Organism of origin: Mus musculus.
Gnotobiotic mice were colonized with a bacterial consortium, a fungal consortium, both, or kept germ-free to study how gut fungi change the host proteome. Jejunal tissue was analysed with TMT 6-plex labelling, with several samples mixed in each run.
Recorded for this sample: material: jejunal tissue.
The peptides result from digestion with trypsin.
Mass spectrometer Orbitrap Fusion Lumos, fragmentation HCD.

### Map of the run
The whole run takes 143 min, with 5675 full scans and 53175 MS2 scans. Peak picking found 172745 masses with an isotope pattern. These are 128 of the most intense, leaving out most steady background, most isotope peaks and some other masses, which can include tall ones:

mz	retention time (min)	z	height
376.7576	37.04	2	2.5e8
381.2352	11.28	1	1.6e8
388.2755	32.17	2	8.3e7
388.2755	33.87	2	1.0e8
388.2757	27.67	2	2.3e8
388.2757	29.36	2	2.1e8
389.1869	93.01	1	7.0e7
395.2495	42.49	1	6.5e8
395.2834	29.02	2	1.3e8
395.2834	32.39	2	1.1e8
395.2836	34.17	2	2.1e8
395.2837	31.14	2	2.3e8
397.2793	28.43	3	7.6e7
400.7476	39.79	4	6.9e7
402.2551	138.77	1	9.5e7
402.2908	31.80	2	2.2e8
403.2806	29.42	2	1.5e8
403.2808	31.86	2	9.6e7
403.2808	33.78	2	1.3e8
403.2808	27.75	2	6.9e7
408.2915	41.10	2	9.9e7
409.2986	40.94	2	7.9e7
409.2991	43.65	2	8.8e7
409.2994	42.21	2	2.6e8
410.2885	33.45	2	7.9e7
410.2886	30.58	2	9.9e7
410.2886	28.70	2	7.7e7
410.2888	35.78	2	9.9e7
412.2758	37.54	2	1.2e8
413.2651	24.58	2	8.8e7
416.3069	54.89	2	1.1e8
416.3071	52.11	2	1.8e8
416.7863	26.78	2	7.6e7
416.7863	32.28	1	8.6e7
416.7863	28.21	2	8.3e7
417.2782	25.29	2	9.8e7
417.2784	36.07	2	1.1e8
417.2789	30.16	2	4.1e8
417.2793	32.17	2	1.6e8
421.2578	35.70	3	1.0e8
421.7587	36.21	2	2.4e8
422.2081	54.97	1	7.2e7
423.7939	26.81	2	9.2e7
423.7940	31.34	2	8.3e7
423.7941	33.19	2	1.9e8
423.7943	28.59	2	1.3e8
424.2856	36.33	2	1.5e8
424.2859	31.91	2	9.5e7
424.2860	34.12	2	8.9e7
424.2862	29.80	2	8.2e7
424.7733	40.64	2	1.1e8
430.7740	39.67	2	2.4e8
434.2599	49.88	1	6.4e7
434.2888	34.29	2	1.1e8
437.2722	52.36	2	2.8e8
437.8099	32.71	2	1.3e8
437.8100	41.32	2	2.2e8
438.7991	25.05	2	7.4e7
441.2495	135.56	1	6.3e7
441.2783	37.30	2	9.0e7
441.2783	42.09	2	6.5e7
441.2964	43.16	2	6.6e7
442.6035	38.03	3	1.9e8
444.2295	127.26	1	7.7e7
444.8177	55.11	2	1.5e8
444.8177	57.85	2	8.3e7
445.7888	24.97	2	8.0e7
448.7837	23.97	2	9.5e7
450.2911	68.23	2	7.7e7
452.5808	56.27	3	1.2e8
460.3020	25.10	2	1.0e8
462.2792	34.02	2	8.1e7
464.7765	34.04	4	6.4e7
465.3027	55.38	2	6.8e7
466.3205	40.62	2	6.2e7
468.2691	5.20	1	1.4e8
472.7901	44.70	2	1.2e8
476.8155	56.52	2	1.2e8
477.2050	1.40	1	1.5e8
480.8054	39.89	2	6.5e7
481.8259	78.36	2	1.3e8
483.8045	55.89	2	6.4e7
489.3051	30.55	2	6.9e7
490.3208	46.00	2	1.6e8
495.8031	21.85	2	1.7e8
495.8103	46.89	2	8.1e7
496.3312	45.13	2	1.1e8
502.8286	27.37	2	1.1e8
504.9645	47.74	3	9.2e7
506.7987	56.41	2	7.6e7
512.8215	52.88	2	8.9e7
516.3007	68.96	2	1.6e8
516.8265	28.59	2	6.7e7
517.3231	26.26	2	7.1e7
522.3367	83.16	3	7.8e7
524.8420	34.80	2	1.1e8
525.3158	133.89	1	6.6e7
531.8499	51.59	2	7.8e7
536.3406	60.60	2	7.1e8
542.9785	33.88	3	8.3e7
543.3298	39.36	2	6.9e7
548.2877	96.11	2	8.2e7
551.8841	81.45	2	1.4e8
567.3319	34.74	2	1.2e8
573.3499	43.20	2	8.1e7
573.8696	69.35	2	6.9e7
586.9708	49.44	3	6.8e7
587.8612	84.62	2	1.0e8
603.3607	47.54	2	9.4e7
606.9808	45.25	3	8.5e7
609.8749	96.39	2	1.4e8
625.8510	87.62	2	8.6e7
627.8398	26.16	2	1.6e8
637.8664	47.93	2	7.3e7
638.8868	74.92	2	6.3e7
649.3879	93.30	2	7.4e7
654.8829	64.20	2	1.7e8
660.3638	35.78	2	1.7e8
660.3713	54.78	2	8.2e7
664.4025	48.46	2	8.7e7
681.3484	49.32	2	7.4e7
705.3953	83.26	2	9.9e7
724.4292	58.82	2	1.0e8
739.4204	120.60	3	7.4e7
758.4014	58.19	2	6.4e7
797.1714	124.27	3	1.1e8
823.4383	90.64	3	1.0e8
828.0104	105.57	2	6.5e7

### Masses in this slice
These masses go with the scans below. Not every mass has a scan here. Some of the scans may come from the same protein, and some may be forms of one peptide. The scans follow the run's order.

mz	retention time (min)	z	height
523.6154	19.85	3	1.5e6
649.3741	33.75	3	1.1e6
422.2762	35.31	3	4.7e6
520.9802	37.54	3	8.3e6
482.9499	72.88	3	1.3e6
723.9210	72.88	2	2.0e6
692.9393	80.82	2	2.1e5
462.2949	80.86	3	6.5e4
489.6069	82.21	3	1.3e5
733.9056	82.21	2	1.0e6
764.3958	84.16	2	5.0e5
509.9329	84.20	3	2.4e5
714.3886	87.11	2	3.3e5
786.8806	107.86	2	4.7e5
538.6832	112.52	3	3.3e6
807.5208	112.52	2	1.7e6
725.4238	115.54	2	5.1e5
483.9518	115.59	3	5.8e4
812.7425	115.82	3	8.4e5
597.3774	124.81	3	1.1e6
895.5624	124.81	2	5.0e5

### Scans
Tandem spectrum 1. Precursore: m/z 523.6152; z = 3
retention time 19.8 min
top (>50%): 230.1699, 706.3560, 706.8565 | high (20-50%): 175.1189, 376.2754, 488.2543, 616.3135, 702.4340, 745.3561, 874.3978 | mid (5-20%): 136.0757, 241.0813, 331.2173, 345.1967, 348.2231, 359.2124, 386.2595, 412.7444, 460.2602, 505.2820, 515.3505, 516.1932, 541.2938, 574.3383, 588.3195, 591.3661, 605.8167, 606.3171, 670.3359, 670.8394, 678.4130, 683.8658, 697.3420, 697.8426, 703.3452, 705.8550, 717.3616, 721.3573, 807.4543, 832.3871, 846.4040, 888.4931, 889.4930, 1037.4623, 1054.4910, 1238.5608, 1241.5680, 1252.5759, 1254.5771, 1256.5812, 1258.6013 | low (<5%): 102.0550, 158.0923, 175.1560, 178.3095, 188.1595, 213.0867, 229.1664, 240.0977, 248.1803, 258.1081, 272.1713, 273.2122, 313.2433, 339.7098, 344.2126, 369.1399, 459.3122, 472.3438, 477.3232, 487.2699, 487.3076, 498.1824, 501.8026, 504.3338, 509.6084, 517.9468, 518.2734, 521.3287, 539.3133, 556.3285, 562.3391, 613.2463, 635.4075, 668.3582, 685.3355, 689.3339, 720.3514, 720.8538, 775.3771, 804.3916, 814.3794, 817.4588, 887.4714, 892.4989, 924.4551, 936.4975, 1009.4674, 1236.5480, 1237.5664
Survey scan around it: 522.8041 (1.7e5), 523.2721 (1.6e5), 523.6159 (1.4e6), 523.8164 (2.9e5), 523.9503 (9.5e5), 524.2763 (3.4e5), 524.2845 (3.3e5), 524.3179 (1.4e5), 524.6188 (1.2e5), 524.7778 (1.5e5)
Fragment ions: y1 = 175.1189; y3++ = 348.2231; y4++ = 412.7444; y6++ = 541.2938; y7++ = 605.8167; b1 = 359.2124; b2 = 488.2543; b3 = 616.3135; b4 = 745.3561; b5 = 874.3978; b6 = 1037.4623; y1-NH3 = 158.0923; y2-NH3 = 515.3505; y3-NH3 = 678.4130; y3-NH3++ = 339.7098; y4-NH3 = 807.4543; y5-NH3 = 936.4975; a1 = 331.2173; a2 = 460.2602; a3 = 588.3195; a4 = 717.3616; a5 = 846.4040; a6 = 1009.4674; internal EQEE = 516.1932; Imm-E = 102.0550; Imm-Y = 136.0757; tag ion = 230.1699; y7++ M+1 = 606.3171
Proposed peptide: (tmt)-EEQEEYK(tmt)R, probability 99%
From: Unconventional myosin-Ia (Myo1a, O88329)

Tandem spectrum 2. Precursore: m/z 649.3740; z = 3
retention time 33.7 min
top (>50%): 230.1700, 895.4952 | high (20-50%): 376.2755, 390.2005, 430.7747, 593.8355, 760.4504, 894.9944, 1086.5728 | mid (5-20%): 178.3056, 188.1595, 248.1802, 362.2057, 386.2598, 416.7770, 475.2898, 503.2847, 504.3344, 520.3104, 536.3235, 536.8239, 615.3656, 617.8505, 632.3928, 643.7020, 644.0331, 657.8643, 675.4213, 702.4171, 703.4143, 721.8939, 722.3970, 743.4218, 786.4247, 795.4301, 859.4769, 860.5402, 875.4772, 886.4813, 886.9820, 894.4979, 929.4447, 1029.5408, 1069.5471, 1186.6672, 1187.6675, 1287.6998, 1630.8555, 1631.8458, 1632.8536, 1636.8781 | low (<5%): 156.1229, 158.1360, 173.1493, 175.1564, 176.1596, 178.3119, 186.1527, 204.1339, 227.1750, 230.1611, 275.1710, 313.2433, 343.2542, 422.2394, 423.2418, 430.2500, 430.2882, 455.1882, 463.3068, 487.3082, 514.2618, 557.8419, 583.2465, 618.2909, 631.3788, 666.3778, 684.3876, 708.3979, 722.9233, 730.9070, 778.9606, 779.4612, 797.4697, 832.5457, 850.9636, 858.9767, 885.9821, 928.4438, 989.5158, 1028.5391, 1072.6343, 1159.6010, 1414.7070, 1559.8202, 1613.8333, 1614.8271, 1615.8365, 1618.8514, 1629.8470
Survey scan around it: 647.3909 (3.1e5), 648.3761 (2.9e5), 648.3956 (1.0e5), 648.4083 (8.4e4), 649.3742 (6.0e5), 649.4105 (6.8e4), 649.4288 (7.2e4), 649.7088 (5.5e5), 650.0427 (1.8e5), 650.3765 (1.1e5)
Fragment ions: y1 = 376.2755; y2 = 504.3344; y3 = 632.3928; y4 = 760.4504; y5 = 875.4772; y6 = 989.5158; y7 = 1086.5728; y9++ = 778.9606; b1 = 390.2005; b2 = 503.2847; b3 = 860.5402; b3++ = 430.7747; b5++ = 536.3235; b6 = 1186.6672; b6++ = 593.8355; b7++ = 657.8643; b8++ = 721.8939; y2-NH3 = 487.3082; y3-NH3 = 615.3656; y4-NH3 = 743.4218; y7-NH3 = 1069.5471; a1 = 362.2057; a2 = 475.2898; a3 = 832.5457; prec-NH3+++ = 643.7020; internal PNDQ = 455.1882; internal PNDQQ = 583.2465; internal K(tmt)PND = 684.3876; tag ion = 230.1700; b5++ M+1 = 536.8239; prec-NH3+++ M+1 = 644.0331; b8++ M+1 = 722.3970; y9++ M+1 = 779.4612; b6 M+1 = 1187.6675
Proposed peptide: (tmt)-C(cam)IK(tmt)PNDQQQK(tmt), probability 99%
From: Unconventional myosin-Ia (Myo1a, O88329)

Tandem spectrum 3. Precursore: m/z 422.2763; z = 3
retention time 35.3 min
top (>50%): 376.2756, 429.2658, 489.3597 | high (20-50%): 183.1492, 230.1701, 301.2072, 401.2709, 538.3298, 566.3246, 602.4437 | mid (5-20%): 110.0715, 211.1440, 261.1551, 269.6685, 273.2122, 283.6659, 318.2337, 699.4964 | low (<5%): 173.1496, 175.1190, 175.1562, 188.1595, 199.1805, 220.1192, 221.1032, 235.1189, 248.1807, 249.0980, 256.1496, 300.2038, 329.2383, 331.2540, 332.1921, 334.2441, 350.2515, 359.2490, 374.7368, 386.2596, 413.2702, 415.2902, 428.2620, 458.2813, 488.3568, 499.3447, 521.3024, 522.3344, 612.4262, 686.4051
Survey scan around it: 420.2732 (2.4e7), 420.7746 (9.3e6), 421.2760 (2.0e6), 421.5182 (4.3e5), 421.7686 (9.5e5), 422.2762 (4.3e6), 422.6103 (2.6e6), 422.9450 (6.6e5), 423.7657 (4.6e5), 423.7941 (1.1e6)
Fragment ions: y1 = 376.2756; y2 = 489.3597; y3 = 602.4437; y4 = 699.4964; y4++ = 350.2515; b1 = 301.2072; b2 = 429.2658; b3 = 566.3246; b3++ = 283.6659; b4++ = 332.1921; y1-NH3 = 359.2490; a1 = 273.2122; a2 = 401.2709; a3 = 538.3298; internal PL-CO = 183.1492; internal PL = 211.1440; internal HP = 235.1189; Imm-H = 110.0715; tag ion = 230.1701
Proposed peptide: (tmt)-AQHPLLK(tmt), probability 99%
From: Unconventional myosin-Ia (Myo1a, O88329)

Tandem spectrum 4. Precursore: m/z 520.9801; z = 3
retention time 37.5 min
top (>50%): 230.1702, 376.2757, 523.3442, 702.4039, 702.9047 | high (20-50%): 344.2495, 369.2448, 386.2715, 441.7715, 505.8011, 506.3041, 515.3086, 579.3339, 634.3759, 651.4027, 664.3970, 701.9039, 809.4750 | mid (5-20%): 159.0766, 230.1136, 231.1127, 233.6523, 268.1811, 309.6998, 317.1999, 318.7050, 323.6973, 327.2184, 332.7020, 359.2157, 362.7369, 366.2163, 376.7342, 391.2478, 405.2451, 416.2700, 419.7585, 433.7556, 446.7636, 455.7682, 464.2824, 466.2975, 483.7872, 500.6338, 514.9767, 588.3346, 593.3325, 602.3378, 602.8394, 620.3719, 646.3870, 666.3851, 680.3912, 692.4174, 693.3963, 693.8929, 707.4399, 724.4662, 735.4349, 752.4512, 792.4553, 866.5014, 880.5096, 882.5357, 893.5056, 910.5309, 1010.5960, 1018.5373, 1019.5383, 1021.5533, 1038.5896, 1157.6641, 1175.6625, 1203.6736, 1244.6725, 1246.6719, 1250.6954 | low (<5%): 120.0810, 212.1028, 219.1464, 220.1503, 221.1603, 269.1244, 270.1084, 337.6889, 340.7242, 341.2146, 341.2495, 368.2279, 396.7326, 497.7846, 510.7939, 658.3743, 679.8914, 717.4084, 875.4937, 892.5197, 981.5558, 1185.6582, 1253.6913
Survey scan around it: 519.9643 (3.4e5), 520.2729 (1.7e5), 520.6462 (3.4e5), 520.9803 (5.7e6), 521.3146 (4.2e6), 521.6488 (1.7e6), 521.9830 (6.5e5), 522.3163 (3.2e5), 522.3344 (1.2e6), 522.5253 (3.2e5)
Fragment ions: y1 = 376.2757; y2 = 523.3442; y3 = 651.4027; y6 = 880.5096; y7 = 981.5558; y9 = 1175.6625; y9++ = 588.3346; b1 = 386.2715; b4++ = 341.2146; b5++ = 376.7342; b6++ = 405.2451; b7 = 910.5309; b7++ = 455.7682; b8 = 1038.5896; b9 = 1185.6582; b9++ = 593.3325; y3-NH3 = 634.3759; y9-H2O++ = 579.3339; b2-NH3 = 466.2975; b2-NH3++ = 233.6523; b4-NH3 = 664.3970; b4-NH3++ = 332.7020; b5-NH3 = 735.4349; b6-NH3 = 792.4553; b6-NH3++ = 396.7326; b7-H2O = 892.5197; b7-NH3 = 893.5056; b7-H2O++ = 446.7636; b8-NH3 = 1021.5533; b8-H2O++ = 510.7939; a7 = 882.5357; a8 = 1010.5960; a9 = 1157.6641; prec-H2O+++ = 514.9767; prec-NH3+++ = 515.3086; internal GT = 159.0766; internal TQ-H2O = 212.1028; internal TQ = 230.1136; Imm-F = 120.0810; tag ion = 230.1702
Proposed peptide: (tmt)-RPPTAGTQFK(tmt), probability 99%
From: Unconventional myosin-Ia (Myo1a, O88329)

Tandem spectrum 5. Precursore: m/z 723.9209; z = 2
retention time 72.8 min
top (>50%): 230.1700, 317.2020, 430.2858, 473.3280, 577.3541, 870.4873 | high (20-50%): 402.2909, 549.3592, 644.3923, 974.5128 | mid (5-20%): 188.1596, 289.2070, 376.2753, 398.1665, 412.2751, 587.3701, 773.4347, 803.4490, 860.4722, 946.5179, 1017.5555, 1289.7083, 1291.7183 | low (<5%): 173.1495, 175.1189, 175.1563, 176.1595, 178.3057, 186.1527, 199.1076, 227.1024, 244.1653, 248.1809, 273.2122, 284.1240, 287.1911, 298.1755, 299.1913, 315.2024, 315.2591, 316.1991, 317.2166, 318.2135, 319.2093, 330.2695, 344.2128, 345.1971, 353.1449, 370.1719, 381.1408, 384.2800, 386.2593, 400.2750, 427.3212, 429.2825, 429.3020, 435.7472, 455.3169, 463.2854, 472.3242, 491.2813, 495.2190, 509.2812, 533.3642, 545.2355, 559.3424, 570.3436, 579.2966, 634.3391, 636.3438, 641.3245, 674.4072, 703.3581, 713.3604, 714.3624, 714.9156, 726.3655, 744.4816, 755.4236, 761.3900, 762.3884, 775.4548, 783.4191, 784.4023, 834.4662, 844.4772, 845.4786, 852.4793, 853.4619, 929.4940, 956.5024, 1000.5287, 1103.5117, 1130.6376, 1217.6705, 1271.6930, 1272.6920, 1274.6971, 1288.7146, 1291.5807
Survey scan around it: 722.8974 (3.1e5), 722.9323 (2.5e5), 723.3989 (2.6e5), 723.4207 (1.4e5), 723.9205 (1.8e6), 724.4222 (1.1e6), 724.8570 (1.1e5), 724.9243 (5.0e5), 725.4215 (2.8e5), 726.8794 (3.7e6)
Fragment ions: y1 = 376.2753; y2 = 473.3280; y3 = 587.3701; y4 = 644.3923; y5 = 773.4347; y6 = 870.4873; y6++ = 435.7472; y7 = 1017.5555; y7++ = 509.2812; y8 = 1130.6376; b1 = 317.2020; b2 = 430.2858; b3 = 577.3541; b4 = 674.4072; b5 = 803.4490; b6 = 860.4722; b7 = 974.5128; y2-H2O = 455.3169; y3-NH3 = 570.3436; y5-H2O = 755.4236; y6-H2O = 852.4793; y6-NH3 = 853.4619; y7-NH3 = 1000.5287; b2-H2O = 412.2751; b3-H2O = 559.3424; b7-H2O = 956.5024; a1 = 289.2070; a2 = 402.2909; a3 = 549.3592; a5 = 775.4548; a7 = 946.5179; prec-H2O++ = 714.9156; internal PE-CO = 199.1076; internal PE = 227.1024; internal PEG = 284.1240; internal PEGN = 398.1665; internal PEGNP = 495.2190; tag ion = 230.1700
Proposed peptide: (tmt)-SLFPEGNPK(tmt), probability 99%
From: Unconventional myosin-Ia (Myo1a, O88329)

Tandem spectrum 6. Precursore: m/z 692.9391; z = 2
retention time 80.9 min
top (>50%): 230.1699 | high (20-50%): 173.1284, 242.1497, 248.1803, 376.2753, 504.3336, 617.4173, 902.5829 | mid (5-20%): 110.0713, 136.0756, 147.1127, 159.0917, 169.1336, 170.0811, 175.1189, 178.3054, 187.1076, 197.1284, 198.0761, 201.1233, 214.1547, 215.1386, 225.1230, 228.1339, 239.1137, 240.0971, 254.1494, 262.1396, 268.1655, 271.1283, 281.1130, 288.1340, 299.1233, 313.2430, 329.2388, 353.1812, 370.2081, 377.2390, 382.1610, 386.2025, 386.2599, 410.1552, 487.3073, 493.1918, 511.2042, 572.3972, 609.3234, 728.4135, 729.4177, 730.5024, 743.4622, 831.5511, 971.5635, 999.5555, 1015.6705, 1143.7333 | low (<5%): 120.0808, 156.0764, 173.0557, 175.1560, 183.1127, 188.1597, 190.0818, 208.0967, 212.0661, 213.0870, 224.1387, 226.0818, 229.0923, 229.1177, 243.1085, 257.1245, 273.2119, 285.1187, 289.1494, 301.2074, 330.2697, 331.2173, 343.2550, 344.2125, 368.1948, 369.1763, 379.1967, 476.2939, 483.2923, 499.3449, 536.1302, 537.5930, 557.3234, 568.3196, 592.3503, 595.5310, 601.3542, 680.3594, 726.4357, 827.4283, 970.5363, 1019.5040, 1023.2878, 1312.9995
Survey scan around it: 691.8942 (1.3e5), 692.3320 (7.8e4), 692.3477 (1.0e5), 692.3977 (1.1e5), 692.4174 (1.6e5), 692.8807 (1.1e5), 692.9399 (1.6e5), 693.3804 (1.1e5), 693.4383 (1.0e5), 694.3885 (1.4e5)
Fragment ions: y1 = 376.2753; y2 = 504.3336; y3 = 617.4173; y4 = 730.5024; y5 = 831.5511; y6 = 902.5829; y7 = 1015.6705; y8 = 1143.7333; b2 = 242.1497; b3 = 370.2081; b4 = 483.2923; y2-NH3 = 487.3073; b2-H2O = 224.1387; b2-NH3 = 225.1230; b3-NH3 = 353.1812; a2 = 214.1547; tag ion = 230.1699
Proposed peptide: LQQLATLIQK(tmt), probability 99%
From: Unconventional myosin-Ia (Myo1a, O88329)

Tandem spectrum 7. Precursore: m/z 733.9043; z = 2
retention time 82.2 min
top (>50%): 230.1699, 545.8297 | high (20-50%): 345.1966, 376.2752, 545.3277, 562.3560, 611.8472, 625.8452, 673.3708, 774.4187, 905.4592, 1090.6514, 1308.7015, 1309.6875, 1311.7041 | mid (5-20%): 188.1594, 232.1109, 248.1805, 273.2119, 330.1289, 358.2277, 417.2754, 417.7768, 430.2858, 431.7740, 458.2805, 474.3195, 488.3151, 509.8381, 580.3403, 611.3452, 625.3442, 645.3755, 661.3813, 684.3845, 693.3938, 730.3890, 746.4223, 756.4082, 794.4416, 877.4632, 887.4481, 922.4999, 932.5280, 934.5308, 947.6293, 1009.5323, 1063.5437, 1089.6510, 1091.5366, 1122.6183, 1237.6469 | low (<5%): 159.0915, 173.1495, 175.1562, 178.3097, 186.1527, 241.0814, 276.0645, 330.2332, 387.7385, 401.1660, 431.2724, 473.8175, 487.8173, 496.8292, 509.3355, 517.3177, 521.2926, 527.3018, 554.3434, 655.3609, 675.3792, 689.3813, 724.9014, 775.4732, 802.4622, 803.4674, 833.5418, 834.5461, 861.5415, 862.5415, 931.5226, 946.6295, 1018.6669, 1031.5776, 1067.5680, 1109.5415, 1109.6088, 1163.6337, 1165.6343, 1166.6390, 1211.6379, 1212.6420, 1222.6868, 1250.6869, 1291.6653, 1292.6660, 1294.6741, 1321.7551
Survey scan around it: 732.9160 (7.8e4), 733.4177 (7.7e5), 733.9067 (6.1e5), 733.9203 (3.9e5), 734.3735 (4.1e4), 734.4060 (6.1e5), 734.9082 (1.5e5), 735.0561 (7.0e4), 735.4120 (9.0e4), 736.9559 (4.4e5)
Fragment ions: y1 = 376.2752; y2 = 562.3560; y3 = 693.3938; y4 = 794.4416; y5 = 922.4999; y6 = 1009.5323; y7 = 1122.6183; b1 = 345.1966; b2 = 458.2805; b4 = 673.3708; b5 = 774.4187; b6 = 905.4592; b7 = 1091.5366; y2-NH3 = 545.3277; y3-H2O = 675.3792; b3-H2O = 527.3018; b4-H2O = 655.3609; b5-H2O = 756.4082; b6-H2O = 887.4481; a2 = 430.2858; a3 = 517.3177; a4 = 645.3755; a5 = 746.4223; a6 = 877.4632; a7 = 1063.5437; prec-H2O++ = 724.9014; Imm-W = 159.0915; tag ion = 230.1699
Proposed peptide: (tmt)-DLSQTMWK(tmt), probability 99%
From: Unconventional myosin-Ia (Myo1a, O88329)

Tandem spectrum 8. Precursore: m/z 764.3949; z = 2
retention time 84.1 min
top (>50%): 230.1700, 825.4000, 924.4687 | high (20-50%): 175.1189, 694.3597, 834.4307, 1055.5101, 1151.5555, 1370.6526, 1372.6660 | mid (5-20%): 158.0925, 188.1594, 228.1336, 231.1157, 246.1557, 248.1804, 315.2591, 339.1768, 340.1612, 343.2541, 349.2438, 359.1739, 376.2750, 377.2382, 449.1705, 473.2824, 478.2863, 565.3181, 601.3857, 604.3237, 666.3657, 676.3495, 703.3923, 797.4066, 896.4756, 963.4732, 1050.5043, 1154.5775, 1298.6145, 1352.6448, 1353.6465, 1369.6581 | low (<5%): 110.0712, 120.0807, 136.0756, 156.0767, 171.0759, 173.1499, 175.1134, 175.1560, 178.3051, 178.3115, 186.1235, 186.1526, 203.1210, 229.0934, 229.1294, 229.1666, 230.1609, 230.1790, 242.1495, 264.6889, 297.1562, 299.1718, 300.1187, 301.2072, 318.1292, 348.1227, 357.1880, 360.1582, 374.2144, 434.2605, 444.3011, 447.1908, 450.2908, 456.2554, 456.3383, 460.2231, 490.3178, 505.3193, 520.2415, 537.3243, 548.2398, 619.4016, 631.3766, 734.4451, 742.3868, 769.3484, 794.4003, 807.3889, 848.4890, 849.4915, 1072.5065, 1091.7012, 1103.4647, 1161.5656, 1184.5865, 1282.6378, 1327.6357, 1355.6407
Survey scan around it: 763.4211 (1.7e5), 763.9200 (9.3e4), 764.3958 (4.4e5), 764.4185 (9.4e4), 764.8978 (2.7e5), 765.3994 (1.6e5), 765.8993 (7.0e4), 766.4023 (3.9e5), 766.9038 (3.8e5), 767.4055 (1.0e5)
Fragment ions: y1 = 175.1189; y2 = 246.1557; y3 = 374.2144; y4 = 473.2824; y5 = 604.3237; y6 = 703.3923; y7 = 834.4307; y8 = 963.4732; y9 = 1050.5043; y10 = 1151.5555; b1 = 377.2382; b2 = 478.2863; b3 = 565.3181; b4 = 694.3597; b5 = 825.4000; b6 = 924.4687; b7 = 1055.5101; b8 = 1154.5775; b9 = 1282.6378; y1-NH3 = 158.0925; y2-NH3 = 229.1294; y3-NH3 = 357.1880; y4-NH3 = 456.2554; b4-H2O = 676.3495; b5-H2O = 807.3889; a1 = 349.2438; a2 = 450.2908; a3 = 537.3243; a4 = 666.3657; a5 = 797.4066; a6 = 896.4756; internal MV-CO = 203.1210; internal VQ = 228.1336; internal MV = 231.1157; internal VQA = 299.1718; internal TSE-H2O = 300.1187; internal TSE = 318.1292; internal SEM = 348.1227; internal MVQ = 359.1739; internal EMV = 360.1582; internal SEMV = 447.1908; internal TSEM = 449.1705; Imm-F = 120.0807; tag ion = 230.1700
Proposed peptide: (tmt)-FTSEMVMVQAR, probability 99%
From: Unconventional myosin-Ia (Myo1a, O88329)

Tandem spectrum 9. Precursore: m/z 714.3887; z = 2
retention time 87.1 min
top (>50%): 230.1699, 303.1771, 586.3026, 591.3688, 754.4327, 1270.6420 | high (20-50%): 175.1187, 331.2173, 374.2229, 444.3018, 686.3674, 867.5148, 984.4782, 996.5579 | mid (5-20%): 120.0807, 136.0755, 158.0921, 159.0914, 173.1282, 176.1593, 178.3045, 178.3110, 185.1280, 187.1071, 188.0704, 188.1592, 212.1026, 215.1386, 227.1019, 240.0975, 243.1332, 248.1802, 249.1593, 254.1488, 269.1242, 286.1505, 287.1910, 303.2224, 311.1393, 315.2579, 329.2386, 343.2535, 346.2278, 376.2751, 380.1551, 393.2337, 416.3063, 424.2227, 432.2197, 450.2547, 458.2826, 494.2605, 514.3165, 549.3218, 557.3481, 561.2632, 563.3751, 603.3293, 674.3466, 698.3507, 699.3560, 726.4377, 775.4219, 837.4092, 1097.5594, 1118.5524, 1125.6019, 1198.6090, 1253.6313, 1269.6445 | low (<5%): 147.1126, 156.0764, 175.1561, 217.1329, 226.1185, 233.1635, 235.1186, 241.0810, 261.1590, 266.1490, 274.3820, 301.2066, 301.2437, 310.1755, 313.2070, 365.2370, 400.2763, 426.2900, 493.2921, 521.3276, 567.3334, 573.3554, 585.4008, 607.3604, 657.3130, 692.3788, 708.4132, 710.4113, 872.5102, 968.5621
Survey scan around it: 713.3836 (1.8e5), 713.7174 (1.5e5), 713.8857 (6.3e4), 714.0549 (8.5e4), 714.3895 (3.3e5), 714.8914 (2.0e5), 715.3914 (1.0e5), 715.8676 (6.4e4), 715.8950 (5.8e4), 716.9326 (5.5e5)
Fragment ions: y1 = 175.1187; y2 = 303.1771; y3 = 432.2197; y4 = 561.2632; y5 = 674.3466; y6 = 837.4092; y7 = 984.4782; y8 = 1097.5594; b1 = 331.2173; b2 = 444.3018; b3 = 591.3688; b4 = 754.4327; b5 = 867.5148; b6 = 996.5579; b7 = 1125.6019; y1-NH3 = 158.0921; y2-NH3 = 286.1505; y5-NH3 = 657.3130; b2-H2O = 426.2900; b3-H2O = 573.3554; a1 = 303.2224; a2 = 416.3063; a3 = 563.3751; a4 = 726.4377; a6 = 968.5621; internal LFY = 424.2227; Imm-F = 120.0807; Imm-Y = 136.0755; tag ion = 230.1699
Proposed peptide: (tmt)-TLFYLEEQR, probability 99%
From: Unconventional myosin-Ia (Myo1a, O88329)

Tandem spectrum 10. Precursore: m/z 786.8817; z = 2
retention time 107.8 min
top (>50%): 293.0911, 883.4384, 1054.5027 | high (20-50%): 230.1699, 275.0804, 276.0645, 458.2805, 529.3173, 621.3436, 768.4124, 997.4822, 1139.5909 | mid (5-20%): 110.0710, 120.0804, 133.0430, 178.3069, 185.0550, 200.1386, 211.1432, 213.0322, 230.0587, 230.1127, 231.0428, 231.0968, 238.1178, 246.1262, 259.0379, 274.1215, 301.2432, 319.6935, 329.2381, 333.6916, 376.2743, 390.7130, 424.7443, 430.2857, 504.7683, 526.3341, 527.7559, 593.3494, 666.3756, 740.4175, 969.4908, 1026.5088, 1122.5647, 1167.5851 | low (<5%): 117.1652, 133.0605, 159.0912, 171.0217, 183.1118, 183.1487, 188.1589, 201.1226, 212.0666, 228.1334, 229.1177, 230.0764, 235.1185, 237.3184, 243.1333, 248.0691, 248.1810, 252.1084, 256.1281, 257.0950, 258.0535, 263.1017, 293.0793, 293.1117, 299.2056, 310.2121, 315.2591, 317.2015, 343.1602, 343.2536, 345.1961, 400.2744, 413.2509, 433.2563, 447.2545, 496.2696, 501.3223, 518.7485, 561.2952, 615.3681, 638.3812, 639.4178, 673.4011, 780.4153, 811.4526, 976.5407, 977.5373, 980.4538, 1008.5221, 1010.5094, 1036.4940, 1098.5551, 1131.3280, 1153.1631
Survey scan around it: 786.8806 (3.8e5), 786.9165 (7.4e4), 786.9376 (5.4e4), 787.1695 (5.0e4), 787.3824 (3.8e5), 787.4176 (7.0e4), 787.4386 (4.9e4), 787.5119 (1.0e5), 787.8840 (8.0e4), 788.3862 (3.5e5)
Fragment ions: y1 = 133.0605; y2 = 293.0911; b1 = 329.2381; b2 = 458.2805; b3 = 621.3436; b4 = 768.4124; b5 = 883.4384; b6 = 997.4822; b7 = 1054.5027; b8 = 1167.5851; y2-H2O = 275.0804; y2-NH3 = 276.0645; b6-NH3 = 980.4538; b7-H2O = 1036.4940; a1 = 301.2432; a2 = 430.2857; a3 = 593.3494; a4 = 740.4175; a6 = 969.4908; a7 = 1026.5088; a8 = 1139.5909; internal DN = 230.0764; internal IC(cam)-CO = 246.1262; internal FD = 263.1017; internal IC(cam) = 274.1215; internal EY = 293.1117; Imm-F = 120.0804; Imm-C(cam) = 133.0430; tag ion = 230.1699
Proposed peptide: (tmt)-VEYFDNGIIC(cam)N, probability 99%
From: Unconventional myosin-Ia (Myo1a, O88329)

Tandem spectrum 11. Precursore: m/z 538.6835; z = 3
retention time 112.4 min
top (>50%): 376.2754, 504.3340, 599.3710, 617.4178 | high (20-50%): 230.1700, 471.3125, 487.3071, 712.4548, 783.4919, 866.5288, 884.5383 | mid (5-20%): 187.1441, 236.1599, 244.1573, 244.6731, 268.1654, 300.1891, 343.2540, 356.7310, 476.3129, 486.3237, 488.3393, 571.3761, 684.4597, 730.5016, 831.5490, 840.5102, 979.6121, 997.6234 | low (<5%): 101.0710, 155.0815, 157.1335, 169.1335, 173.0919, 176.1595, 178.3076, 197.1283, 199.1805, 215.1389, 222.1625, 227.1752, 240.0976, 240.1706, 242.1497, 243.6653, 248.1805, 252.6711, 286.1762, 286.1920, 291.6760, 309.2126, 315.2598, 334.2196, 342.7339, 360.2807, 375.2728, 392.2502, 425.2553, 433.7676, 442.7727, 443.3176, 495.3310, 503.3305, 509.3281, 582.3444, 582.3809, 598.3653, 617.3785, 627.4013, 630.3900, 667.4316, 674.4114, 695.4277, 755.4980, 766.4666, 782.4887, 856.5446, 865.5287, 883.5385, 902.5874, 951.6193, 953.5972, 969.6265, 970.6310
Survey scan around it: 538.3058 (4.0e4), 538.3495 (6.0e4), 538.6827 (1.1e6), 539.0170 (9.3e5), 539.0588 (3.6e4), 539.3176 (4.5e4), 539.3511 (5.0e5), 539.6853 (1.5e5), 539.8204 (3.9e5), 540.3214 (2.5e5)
Compared with scan 6, this peptide measures about 229.17 Da heavier. The peaks in common include that scan's y1, y2, y3, y4, y5 and y6. Shifted by that mass: scan 6's b2 to 471.3125, b3 to 599.3710, b4 to 712.4548.
Fragment ions: y1 = 376.2754; y2 = 504.3340; y2++ = 252.6711; y3 = 617.4178; y3++ = 309.2126; y4 = 730.5016; y5 = 831.5490; y6 = 902.5874; b1 = 343.2540; b2 = 471.3125; b3 = 599.3710; b4 = 712.4548; b5 = 783.4919; b6 = 884.5383; b7 = 997.6234; y2-H2O = 486.3237; y2-NH3 = 487.3071; y2-NH3++ = 244.1573; b3-NH3 = 582.3444; b4-NH3 = 695.4277; b5-NH3 = 766.4666; b6-H2O = 866.5288; b7-H2O = 979.6121; a1 = 315.2598; a2 = 443.3176; a3 = 571.3761; a4 = 684.4597; a5 = 755.4980; a6 = 856.5446; a7 = 969.6265; internal AT-H2O = 155.0815; internal AT = 173.0919; internal TL-CO = 187.1441; internal TL-H2O = 197.1283; internal LI-CO = 199.1805; internal TL = 215.1389; internal LI = 227.1752; internal QL = 242.1497; internal LAT-H2O = 268.1654; internal LAT = 286.1762; Imm-Q = 101.0710; tag ion = 230.1700; a7 M+1 = 970.6310
Proposed peptide: (tmt)-LQQLATLIQK(tmt), probability 99%
From: Unconventional myosin-Ia (Myo1a, O88329)

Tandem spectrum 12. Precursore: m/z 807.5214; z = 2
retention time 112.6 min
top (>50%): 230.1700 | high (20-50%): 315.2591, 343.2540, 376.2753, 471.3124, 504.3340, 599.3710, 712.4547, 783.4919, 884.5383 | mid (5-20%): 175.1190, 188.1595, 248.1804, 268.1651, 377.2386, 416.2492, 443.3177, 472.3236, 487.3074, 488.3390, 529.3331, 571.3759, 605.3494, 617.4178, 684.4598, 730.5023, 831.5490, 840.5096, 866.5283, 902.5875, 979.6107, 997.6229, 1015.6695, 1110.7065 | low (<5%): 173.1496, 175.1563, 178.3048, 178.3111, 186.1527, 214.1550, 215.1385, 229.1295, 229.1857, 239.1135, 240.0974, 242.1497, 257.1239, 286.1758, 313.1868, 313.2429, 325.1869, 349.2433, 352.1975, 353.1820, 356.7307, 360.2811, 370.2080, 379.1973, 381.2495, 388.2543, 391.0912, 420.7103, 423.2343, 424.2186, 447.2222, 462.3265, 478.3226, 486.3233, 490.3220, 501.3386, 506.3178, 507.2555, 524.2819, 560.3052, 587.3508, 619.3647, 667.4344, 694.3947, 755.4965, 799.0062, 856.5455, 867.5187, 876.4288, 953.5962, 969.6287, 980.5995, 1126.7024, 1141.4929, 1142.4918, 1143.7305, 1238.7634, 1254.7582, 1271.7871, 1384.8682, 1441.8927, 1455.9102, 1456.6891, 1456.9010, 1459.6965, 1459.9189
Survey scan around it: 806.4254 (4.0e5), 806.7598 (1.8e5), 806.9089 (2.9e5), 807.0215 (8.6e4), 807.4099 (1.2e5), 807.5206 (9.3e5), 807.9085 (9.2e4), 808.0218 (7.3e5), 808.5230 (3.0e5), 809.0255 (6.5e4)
The same neutral mass as scan 11, in a different charge state and at about the same time. The peaks in common include that scan's b6, b7, y1, y2, y3, y4, y5 and y6.
Fragment ions: y1 = 376.2753; y2 = 504.3340; y3 = 617.4178; y4 = 730.5023; y5 = 831.5490; y6 = 902.5875; y7 = 1015.6695; y8 = 1143.7305; y9 = 1271.7871; b1 = 343.2540; b2 = 471.3124; b3 = 599.3710; b4 = 712.4547; b5 = 783.4919; b6 = 884.5383; b7 = 997.6229; b8 = 1110.7065; b9 = 1238.7634; y2-H2O = 486.3233; y2-NH3 = 487.3074; y8-NH3 = 1126.7024; y9-NH3 = 1254.7582; b6-H2O = 866.5283; b6-NH3 = 867.5187; b7-H2O = 979.6107; b7-NH3 = 980.5995; a1 = 315.2591; a2 = 443.3177; a3 = 571.3759; a4 = 684.4598; a5 = 755.4965; a6 = 856.5455; a7 = 969.6287; prec-NH3++ = 799.0062; internal QL-CO = 214.1550; internal TL = 215.1385; internal QQ-CO = 229.1295; internal QL = 242.1497; internal QQ = 257.1239; internal LAT-H2O = 268.1651; internal LAT = 286.1758; internal QLA = 313.1868; internal QQL = 370.2080; tag ion = 230.1700
Proposed peptide: (tmt)-LQQLATLIQK(tmt), probability 99%
From: Unconventional myosin-Ia (Myo1a, O88329)

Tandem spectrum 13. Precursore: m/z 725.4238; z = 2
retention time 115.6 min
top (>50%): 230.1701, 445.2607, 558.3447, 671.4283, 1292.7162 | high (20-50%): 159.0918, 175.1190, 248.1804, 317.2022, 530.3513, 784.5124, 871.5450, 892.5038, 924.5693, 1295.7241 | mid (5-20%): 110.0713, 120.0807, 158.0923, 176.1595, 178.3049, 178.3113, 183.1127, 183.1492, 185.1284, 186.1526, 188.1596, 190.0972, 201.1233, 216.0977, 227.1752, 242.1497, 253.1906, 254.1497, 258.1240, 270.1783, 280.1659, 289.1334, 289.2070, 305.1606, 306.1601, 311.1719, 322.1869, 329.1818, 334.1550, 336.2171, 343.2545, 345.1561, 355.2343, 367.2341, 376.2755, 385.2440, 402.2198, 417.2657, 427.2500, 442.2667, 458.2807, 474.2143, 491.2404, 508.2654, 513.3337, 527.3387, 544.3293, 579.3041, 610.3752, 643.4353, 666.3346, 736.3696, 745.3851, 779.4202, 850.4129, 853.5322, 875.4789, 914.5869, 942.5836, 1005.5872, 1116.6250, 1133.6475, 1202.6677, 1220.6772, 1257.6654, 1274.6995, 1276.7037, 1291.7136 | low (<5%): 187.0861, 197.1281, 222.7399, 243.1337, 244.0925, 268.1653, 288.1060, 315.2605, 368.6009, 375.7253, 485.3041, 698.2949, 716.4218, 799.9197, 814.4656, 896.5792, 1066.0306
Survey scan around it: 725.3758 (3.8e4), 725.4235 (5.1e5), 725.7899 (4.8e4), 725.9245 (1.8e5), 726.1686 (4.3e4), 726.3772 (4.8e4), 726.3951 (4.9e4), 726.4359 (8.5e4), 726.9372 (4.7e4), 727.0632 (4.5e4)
Fragment ions: y1 = 175.1190; y2 = 322.1869; y3 = 508.2654; y4 = 579.3041; y5 = 666.3346; y6 = 779.4202; y7 = 892.5038; y8 = 1005.5872; y9 = 1133.6475; b1 = 317.2022; b2 = 445.2607; b3 = 558.3447; b4 = 671.4283; b5 = 784.5124; b6 = 871.5450; b7 = 942.5836; y1-NH3 = 158.0923; y2-NH3 = 305.1606; y3-NH3 = 491.2404; y7-NH3 = 875.4789; y9-NH3 = 1116.6250; b2-H2O = 427.2500; b6-H2O = 853.5322; b7-H2O = 924.5693; a1 = 289.2070; a2 = 417.2657; a3 = 530.3513; a4 = 643.4353; a7 = 914.5869; prec-H2O++ = 716.4218; internal IS-H2O = 183.1127; internal IS = 201.1233; internal IL = 227.1752; internal QI = 242.1497; internal AW = 258.1240; internal WF-CO = 306.1601; internal WF = 334.1550; internal SAW = 345.1561; internal QIL = 355.2343; internal LISA = 385.2440; Imm-F = 120.0807; Imm-W = 159.0918; tag ion = 230.1701
Proposed peptide: (tmt)-SQILISAWFR, probability 99%
From: Unconventional myosin-Ia (Myo1a, O88329)

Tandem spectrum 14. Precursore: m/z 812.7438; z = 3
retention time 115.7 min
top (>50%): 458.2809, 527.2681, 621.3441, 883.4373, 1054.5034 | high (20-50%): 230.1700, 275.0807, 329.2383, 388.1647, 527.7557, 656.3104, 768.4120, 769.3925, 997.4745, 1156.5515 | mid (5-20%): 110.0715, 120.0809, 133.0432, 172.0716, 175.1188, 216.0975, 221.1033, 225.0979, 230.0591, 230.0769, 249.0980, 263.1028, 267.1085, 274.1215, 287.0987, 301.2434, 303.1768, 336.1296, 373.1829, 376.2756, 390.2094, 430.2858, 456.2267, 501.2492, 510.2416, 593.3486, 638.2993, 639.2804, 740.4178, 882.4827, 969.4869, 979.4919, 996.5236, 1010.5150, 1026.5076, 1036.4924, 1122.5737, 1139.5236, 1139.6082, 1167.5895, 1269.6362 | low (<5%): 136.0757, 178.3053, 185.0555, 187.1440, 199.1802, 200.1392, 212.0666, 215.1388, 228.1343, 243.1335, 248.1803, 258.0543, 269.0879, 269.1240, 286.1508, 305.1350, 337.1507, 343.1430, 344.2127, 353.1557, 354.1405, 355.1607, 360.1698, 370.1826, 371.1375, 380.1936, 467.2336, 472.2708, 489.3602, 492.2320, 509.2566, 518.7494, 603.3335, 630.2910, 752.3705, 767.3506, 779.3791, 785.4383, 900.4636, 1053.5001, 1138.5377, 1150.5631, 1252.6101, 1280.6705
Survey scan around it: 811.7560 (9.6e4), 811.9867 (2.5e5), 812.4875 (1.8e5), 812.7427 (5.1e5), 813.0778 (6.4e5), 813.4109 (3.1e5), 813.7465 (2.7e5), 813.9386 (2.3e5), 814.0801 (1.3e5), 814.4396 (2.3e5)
Relative to scan 10, the neutral mass is about 863.46 Da heavier. Shared peaks include that scan's b1, b2, b3, b4, b5, b6, b7 and b8. Moved by the same mass: scan 10's y1 to 996.5236 (y8 here), y2 to 1156.5515 (y9 here).
Fragment ions: y1 = 175.1188; y2 = 303.1768; y3 = 390.2094; y4 = 527.2681; y5 = 656.3104; y6 = 769.3925; y7 = 882.4827; y8 = 996.5236; y9 = 1156.5515; y10 = 1269.6362; b1 = 329.2383; b2 = 458.2809; b3 = 621.3441; b4 = 768.4120; b5 = 883.4373; b6 = 997.4745; b7 = 1054.5034; b8 = 1167.5895; b9 = 1280.6705; y2-NH3 = 286.1508; y3-NH3 = 373.1829; y4-H2O = 509.2566; y4-NH3 = 510.2416; y5-H2O = 638.2993; y5-NH3 = 639.2804; y6-NH3 = 752.3705; y8-NH3 = 979.4919; y9-H2O = 1138.5377; y9-NH3 = 1139.5236; y10-NH3 = 1252.6101; b3-H2O = 603.3335; b7-H2O = 1036.4924; b8-NH3 = 1150.5631; a1 = 301.2434; a2 = 430.2858; a3 = 593.3486; a4 = 740.4178; a6 = 969.4869; a7 = 1026.5076; internal NG = 172.0716; internal NL-CO = 200.1392; internal IE-CO = 215.1388; internal SQ = 216.0975; internal HS = 225.0979; internal NL = 228.1343; internal DN = 230.0769; internal IE = 243.1335; internal EH-H2O = 249.0980; internal FD = 263.1028; internal EH = 267.1085; internal IC(cam) = 274.1215; internal C(cam)N = 275.0807; internal DNG = 287.0987; internal EHS-H2O = 336.1296; internal HSQ = 353.1557; internal EHS = 354.1405; internal IEH = 380.1936; internal IC(cam)N = 388.1647; internal IIC(cam)N = 501.2492; Imm-H = 110.0715; Imm-F = 120.0809; Imm-C(cam) = 133.0432; Imm-Y = 136.0757; tag ion = 230.1700
Proposed peptide: (tmt)-VEYFDNGIIC(cam)NLIEHSQR, probability 99%
From: Unconventional myosin-Ia (Myo1a, O88329)

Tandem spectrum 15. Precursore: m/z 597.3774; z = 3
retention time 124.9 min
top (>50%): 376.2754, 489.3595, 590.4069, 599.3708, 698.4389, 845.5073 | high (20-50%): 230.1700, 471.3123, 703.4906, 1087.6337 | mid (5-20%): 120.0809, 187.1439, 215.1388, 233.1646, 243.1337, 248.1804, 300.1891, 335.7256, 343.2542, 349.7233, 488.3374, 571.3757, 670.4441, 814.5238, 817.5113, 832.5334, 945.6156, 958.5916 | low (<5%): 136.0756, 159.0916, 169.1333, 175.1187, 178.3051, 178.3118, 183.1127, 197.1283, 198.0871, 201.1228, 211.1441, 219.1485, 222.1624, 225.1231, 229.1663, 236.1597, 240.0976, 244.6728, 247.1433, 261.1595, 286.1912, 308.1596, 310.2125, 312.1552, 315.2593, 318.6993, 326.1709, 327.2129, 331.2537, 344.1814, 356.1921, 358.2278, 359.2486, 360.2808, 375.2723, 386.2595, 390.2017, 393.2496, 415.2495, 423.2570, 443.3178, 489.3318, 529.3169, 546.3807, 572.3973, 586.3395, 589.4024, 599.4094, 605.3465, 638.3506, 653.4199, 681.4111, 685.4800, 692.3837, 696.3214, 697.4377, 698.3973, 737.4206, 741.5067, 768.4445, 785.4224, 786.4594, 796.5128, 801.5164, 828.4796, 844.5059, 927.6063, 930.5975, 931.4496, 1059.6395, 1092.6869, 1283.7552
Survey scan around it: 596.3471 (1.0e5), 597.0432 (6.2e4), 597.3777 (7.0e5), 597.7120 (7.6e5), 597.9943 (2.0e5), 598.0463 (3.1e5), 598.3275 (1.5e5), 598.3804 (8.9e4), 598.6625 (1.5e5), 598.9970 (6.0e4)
Fragment ions: y1 = 376.2754; y2 = 489.3595; y3 = 590.4069; y4 = 703.4906; y5 = 832.5334; y6 = 945.6156; y7 = 1092.6869; b1 = 343.2542; b2 = 471.3123; b3 = 599.3708; b4 = 698.4389; b5 = 845.5073; b6 = 958.5916; b7 = 1087.6337; y1-NH3 = 359.2486; y3-H2O = 572.3973; y4-H2O = 685.4800; y5-H2O = 814.5238; y6-H2O = 927.6063; b4-NH3 = 681.4111; b5-NH3 = 828.4796; b9-H2O = 1283.7552; a1 = 315.2593; a2 = 443.3178; a3 = 571.3757; a4 = 670.4441; a5 = 817.5113; a6 = 930.5975; a7 = 1059.6395; internal LT-CO = 187.1439; internal LT-H2O = 197.1283; internal LT = 215.1388; internal VF-CO = 219.1485; internal IE-H2O = 225.1231; internal FI-CO = 233.1646; internal IE = 243.1337; internal VF = 247.1433; internal FI = 261.1595; internal ELT-H2O = 326.1709; internal ELT = 344.1814; internal QQV = 356.1921; internal FIE = 390.2017; Imm-F = 120.0809; tag ion = 230.1700
Proposed peptide: (tmt)-LQQVFIELTLK(tmt), probability 99%
From: Unconventional myosin-Ia (Myo1a, O88329)

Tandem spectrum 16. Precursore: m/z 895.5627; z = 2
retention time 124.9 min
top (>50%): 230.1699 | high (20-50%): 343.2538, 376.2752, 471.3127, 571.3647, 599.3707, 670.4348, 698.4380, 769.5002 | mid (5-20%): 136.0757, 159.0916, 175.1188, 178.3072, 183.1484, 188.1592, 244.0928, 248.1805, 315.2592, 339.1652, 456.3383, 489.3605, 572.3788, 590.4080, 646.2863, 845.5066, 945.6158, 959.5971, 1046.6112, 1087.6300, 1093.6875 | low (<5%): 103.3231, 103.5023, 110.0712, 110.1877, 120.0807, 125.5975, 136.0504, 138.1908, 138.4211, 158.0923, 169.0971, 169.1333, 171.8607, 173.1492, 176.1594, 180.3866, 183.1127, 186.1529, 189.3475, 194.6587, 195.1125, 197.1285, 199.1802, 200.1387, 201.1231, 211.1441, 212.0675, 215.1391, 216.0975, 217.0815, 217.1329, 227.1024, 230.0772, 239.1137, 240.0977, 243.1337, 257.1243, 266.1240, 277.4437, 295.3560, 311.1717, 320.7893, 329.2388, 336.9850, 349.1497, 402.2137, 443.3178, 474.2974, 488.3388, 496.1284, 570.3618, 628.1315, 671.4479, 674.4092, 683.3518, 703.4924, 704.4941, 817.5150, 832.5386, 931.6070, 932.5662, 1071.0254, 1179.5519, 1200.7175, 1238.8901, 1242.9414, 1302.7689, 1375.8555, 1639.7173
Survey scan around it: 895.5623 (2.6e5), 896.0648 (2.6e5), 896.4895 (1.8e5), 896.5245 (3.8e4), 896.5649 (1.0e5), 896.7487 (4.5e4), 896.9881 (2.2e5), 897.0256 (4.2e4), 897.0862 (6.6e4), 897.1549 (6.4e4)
The same neutral mass as scan 15, at another charge and at about the same time. The peaks in common include that scan's b5, b7, y1, y2, y3, y4, y5 and y6.
Fragment ions: y1 = 376.2752; y2 = 489.3605; y3 = 590.4080; y4 = 703.4924; y5 = 832.5386; y6 = 945.6158; b1 = 343.2538; b2 = 471.3127; b3 = 599.3707; b4 = 698.4380; b5 = 845.5066; b7 = 1087.6300; b8 = 1200.7175; a1 = 315.2592; a2 = 443.3178; a5 = 817.5150; Imm-F = 120.0807; tag ion = 230.1699
Proposed peptide: (tmt)-LQQVFIELTLK(tmt), probability 99%
From: Unconventional myosin-Ia (Myo1a, O88329)

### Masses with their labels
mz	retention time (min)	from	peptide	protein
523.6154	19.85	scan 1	(tmt)-EEQEEYK(tmt)R	Myo1a
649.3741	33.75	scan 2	(tmt)-C(cam)IK(tmt)PNDQQQK(tmt)	Myo1a
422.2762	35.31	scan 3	(tmt)-AQHPLLK(tmt)	Myo1a
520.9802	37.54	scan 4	(tmt)-RPPTAGTQFK(tmt)	Myo1a
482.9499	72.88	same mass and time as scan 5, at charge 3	(tmt)-SLFPEGNPK(tmt)	Myo1a
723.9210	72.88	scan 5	(tmt)-SLFPEGNPK(tmt)	Myo1a
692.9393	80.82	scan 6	LQQLATLIQK(tmt)	Myo1a
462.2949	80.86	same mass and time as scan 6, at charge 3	LQQLATLIQK(tmt)	Myo1a
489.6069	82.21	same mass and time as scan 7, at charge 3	(tmt)-DLSQTMWK(tmt)	Myo1a
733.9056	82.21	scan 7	(tmt)-DLSQTMWK(tmt)	Myo1a
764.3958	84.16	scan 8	(tmt)-FTSEMVMVQAR	Myo1a
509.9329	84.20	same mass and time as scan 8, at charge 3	(tmt)-FTSEMVMVQAR	Myo1a
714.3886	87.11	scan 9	(tmt)-TLFYLEEQR	Myo1a
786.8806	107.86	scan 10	(tmt)-VEYFDNGIIC(cam)N	Myo1a
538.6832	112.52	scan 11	(tmt)-LQQLATLIQK(tmt)	Myo1a
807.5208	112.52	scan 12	(tmt)-LQQLATLIQK(tmt)	Myo1a
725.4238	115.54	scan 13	(tmt)-SQILISAWFR	Myo1a
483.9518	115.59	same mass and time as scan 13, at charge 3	(tmt)-SQILISAWFR	Myo1a
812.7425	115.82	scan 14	(tmt)-VEYFDNGIIC(cam)NLIEHSQR	Myo1a
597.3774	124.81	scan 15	(tmt)-LQQVFIELTLK(tmt)	Myo1a
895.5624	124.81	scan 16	(tmt)-LQQVFIELTLK(tmt)	Myo1a

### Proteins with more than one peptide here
- Scans 1, 2, 3, 4, 5, 6, 7, 8, 9, 10, 11, 12, 13, 14, 15 and 16: 13 peptides of Unconventional myosin-Ia (Myo1a, O88329). These scans cover residues 404-422, 430-447, 530-553, 559-568, 588-597, 600-610, 685-693, 697-706 and 723-732 of its 1043 residues.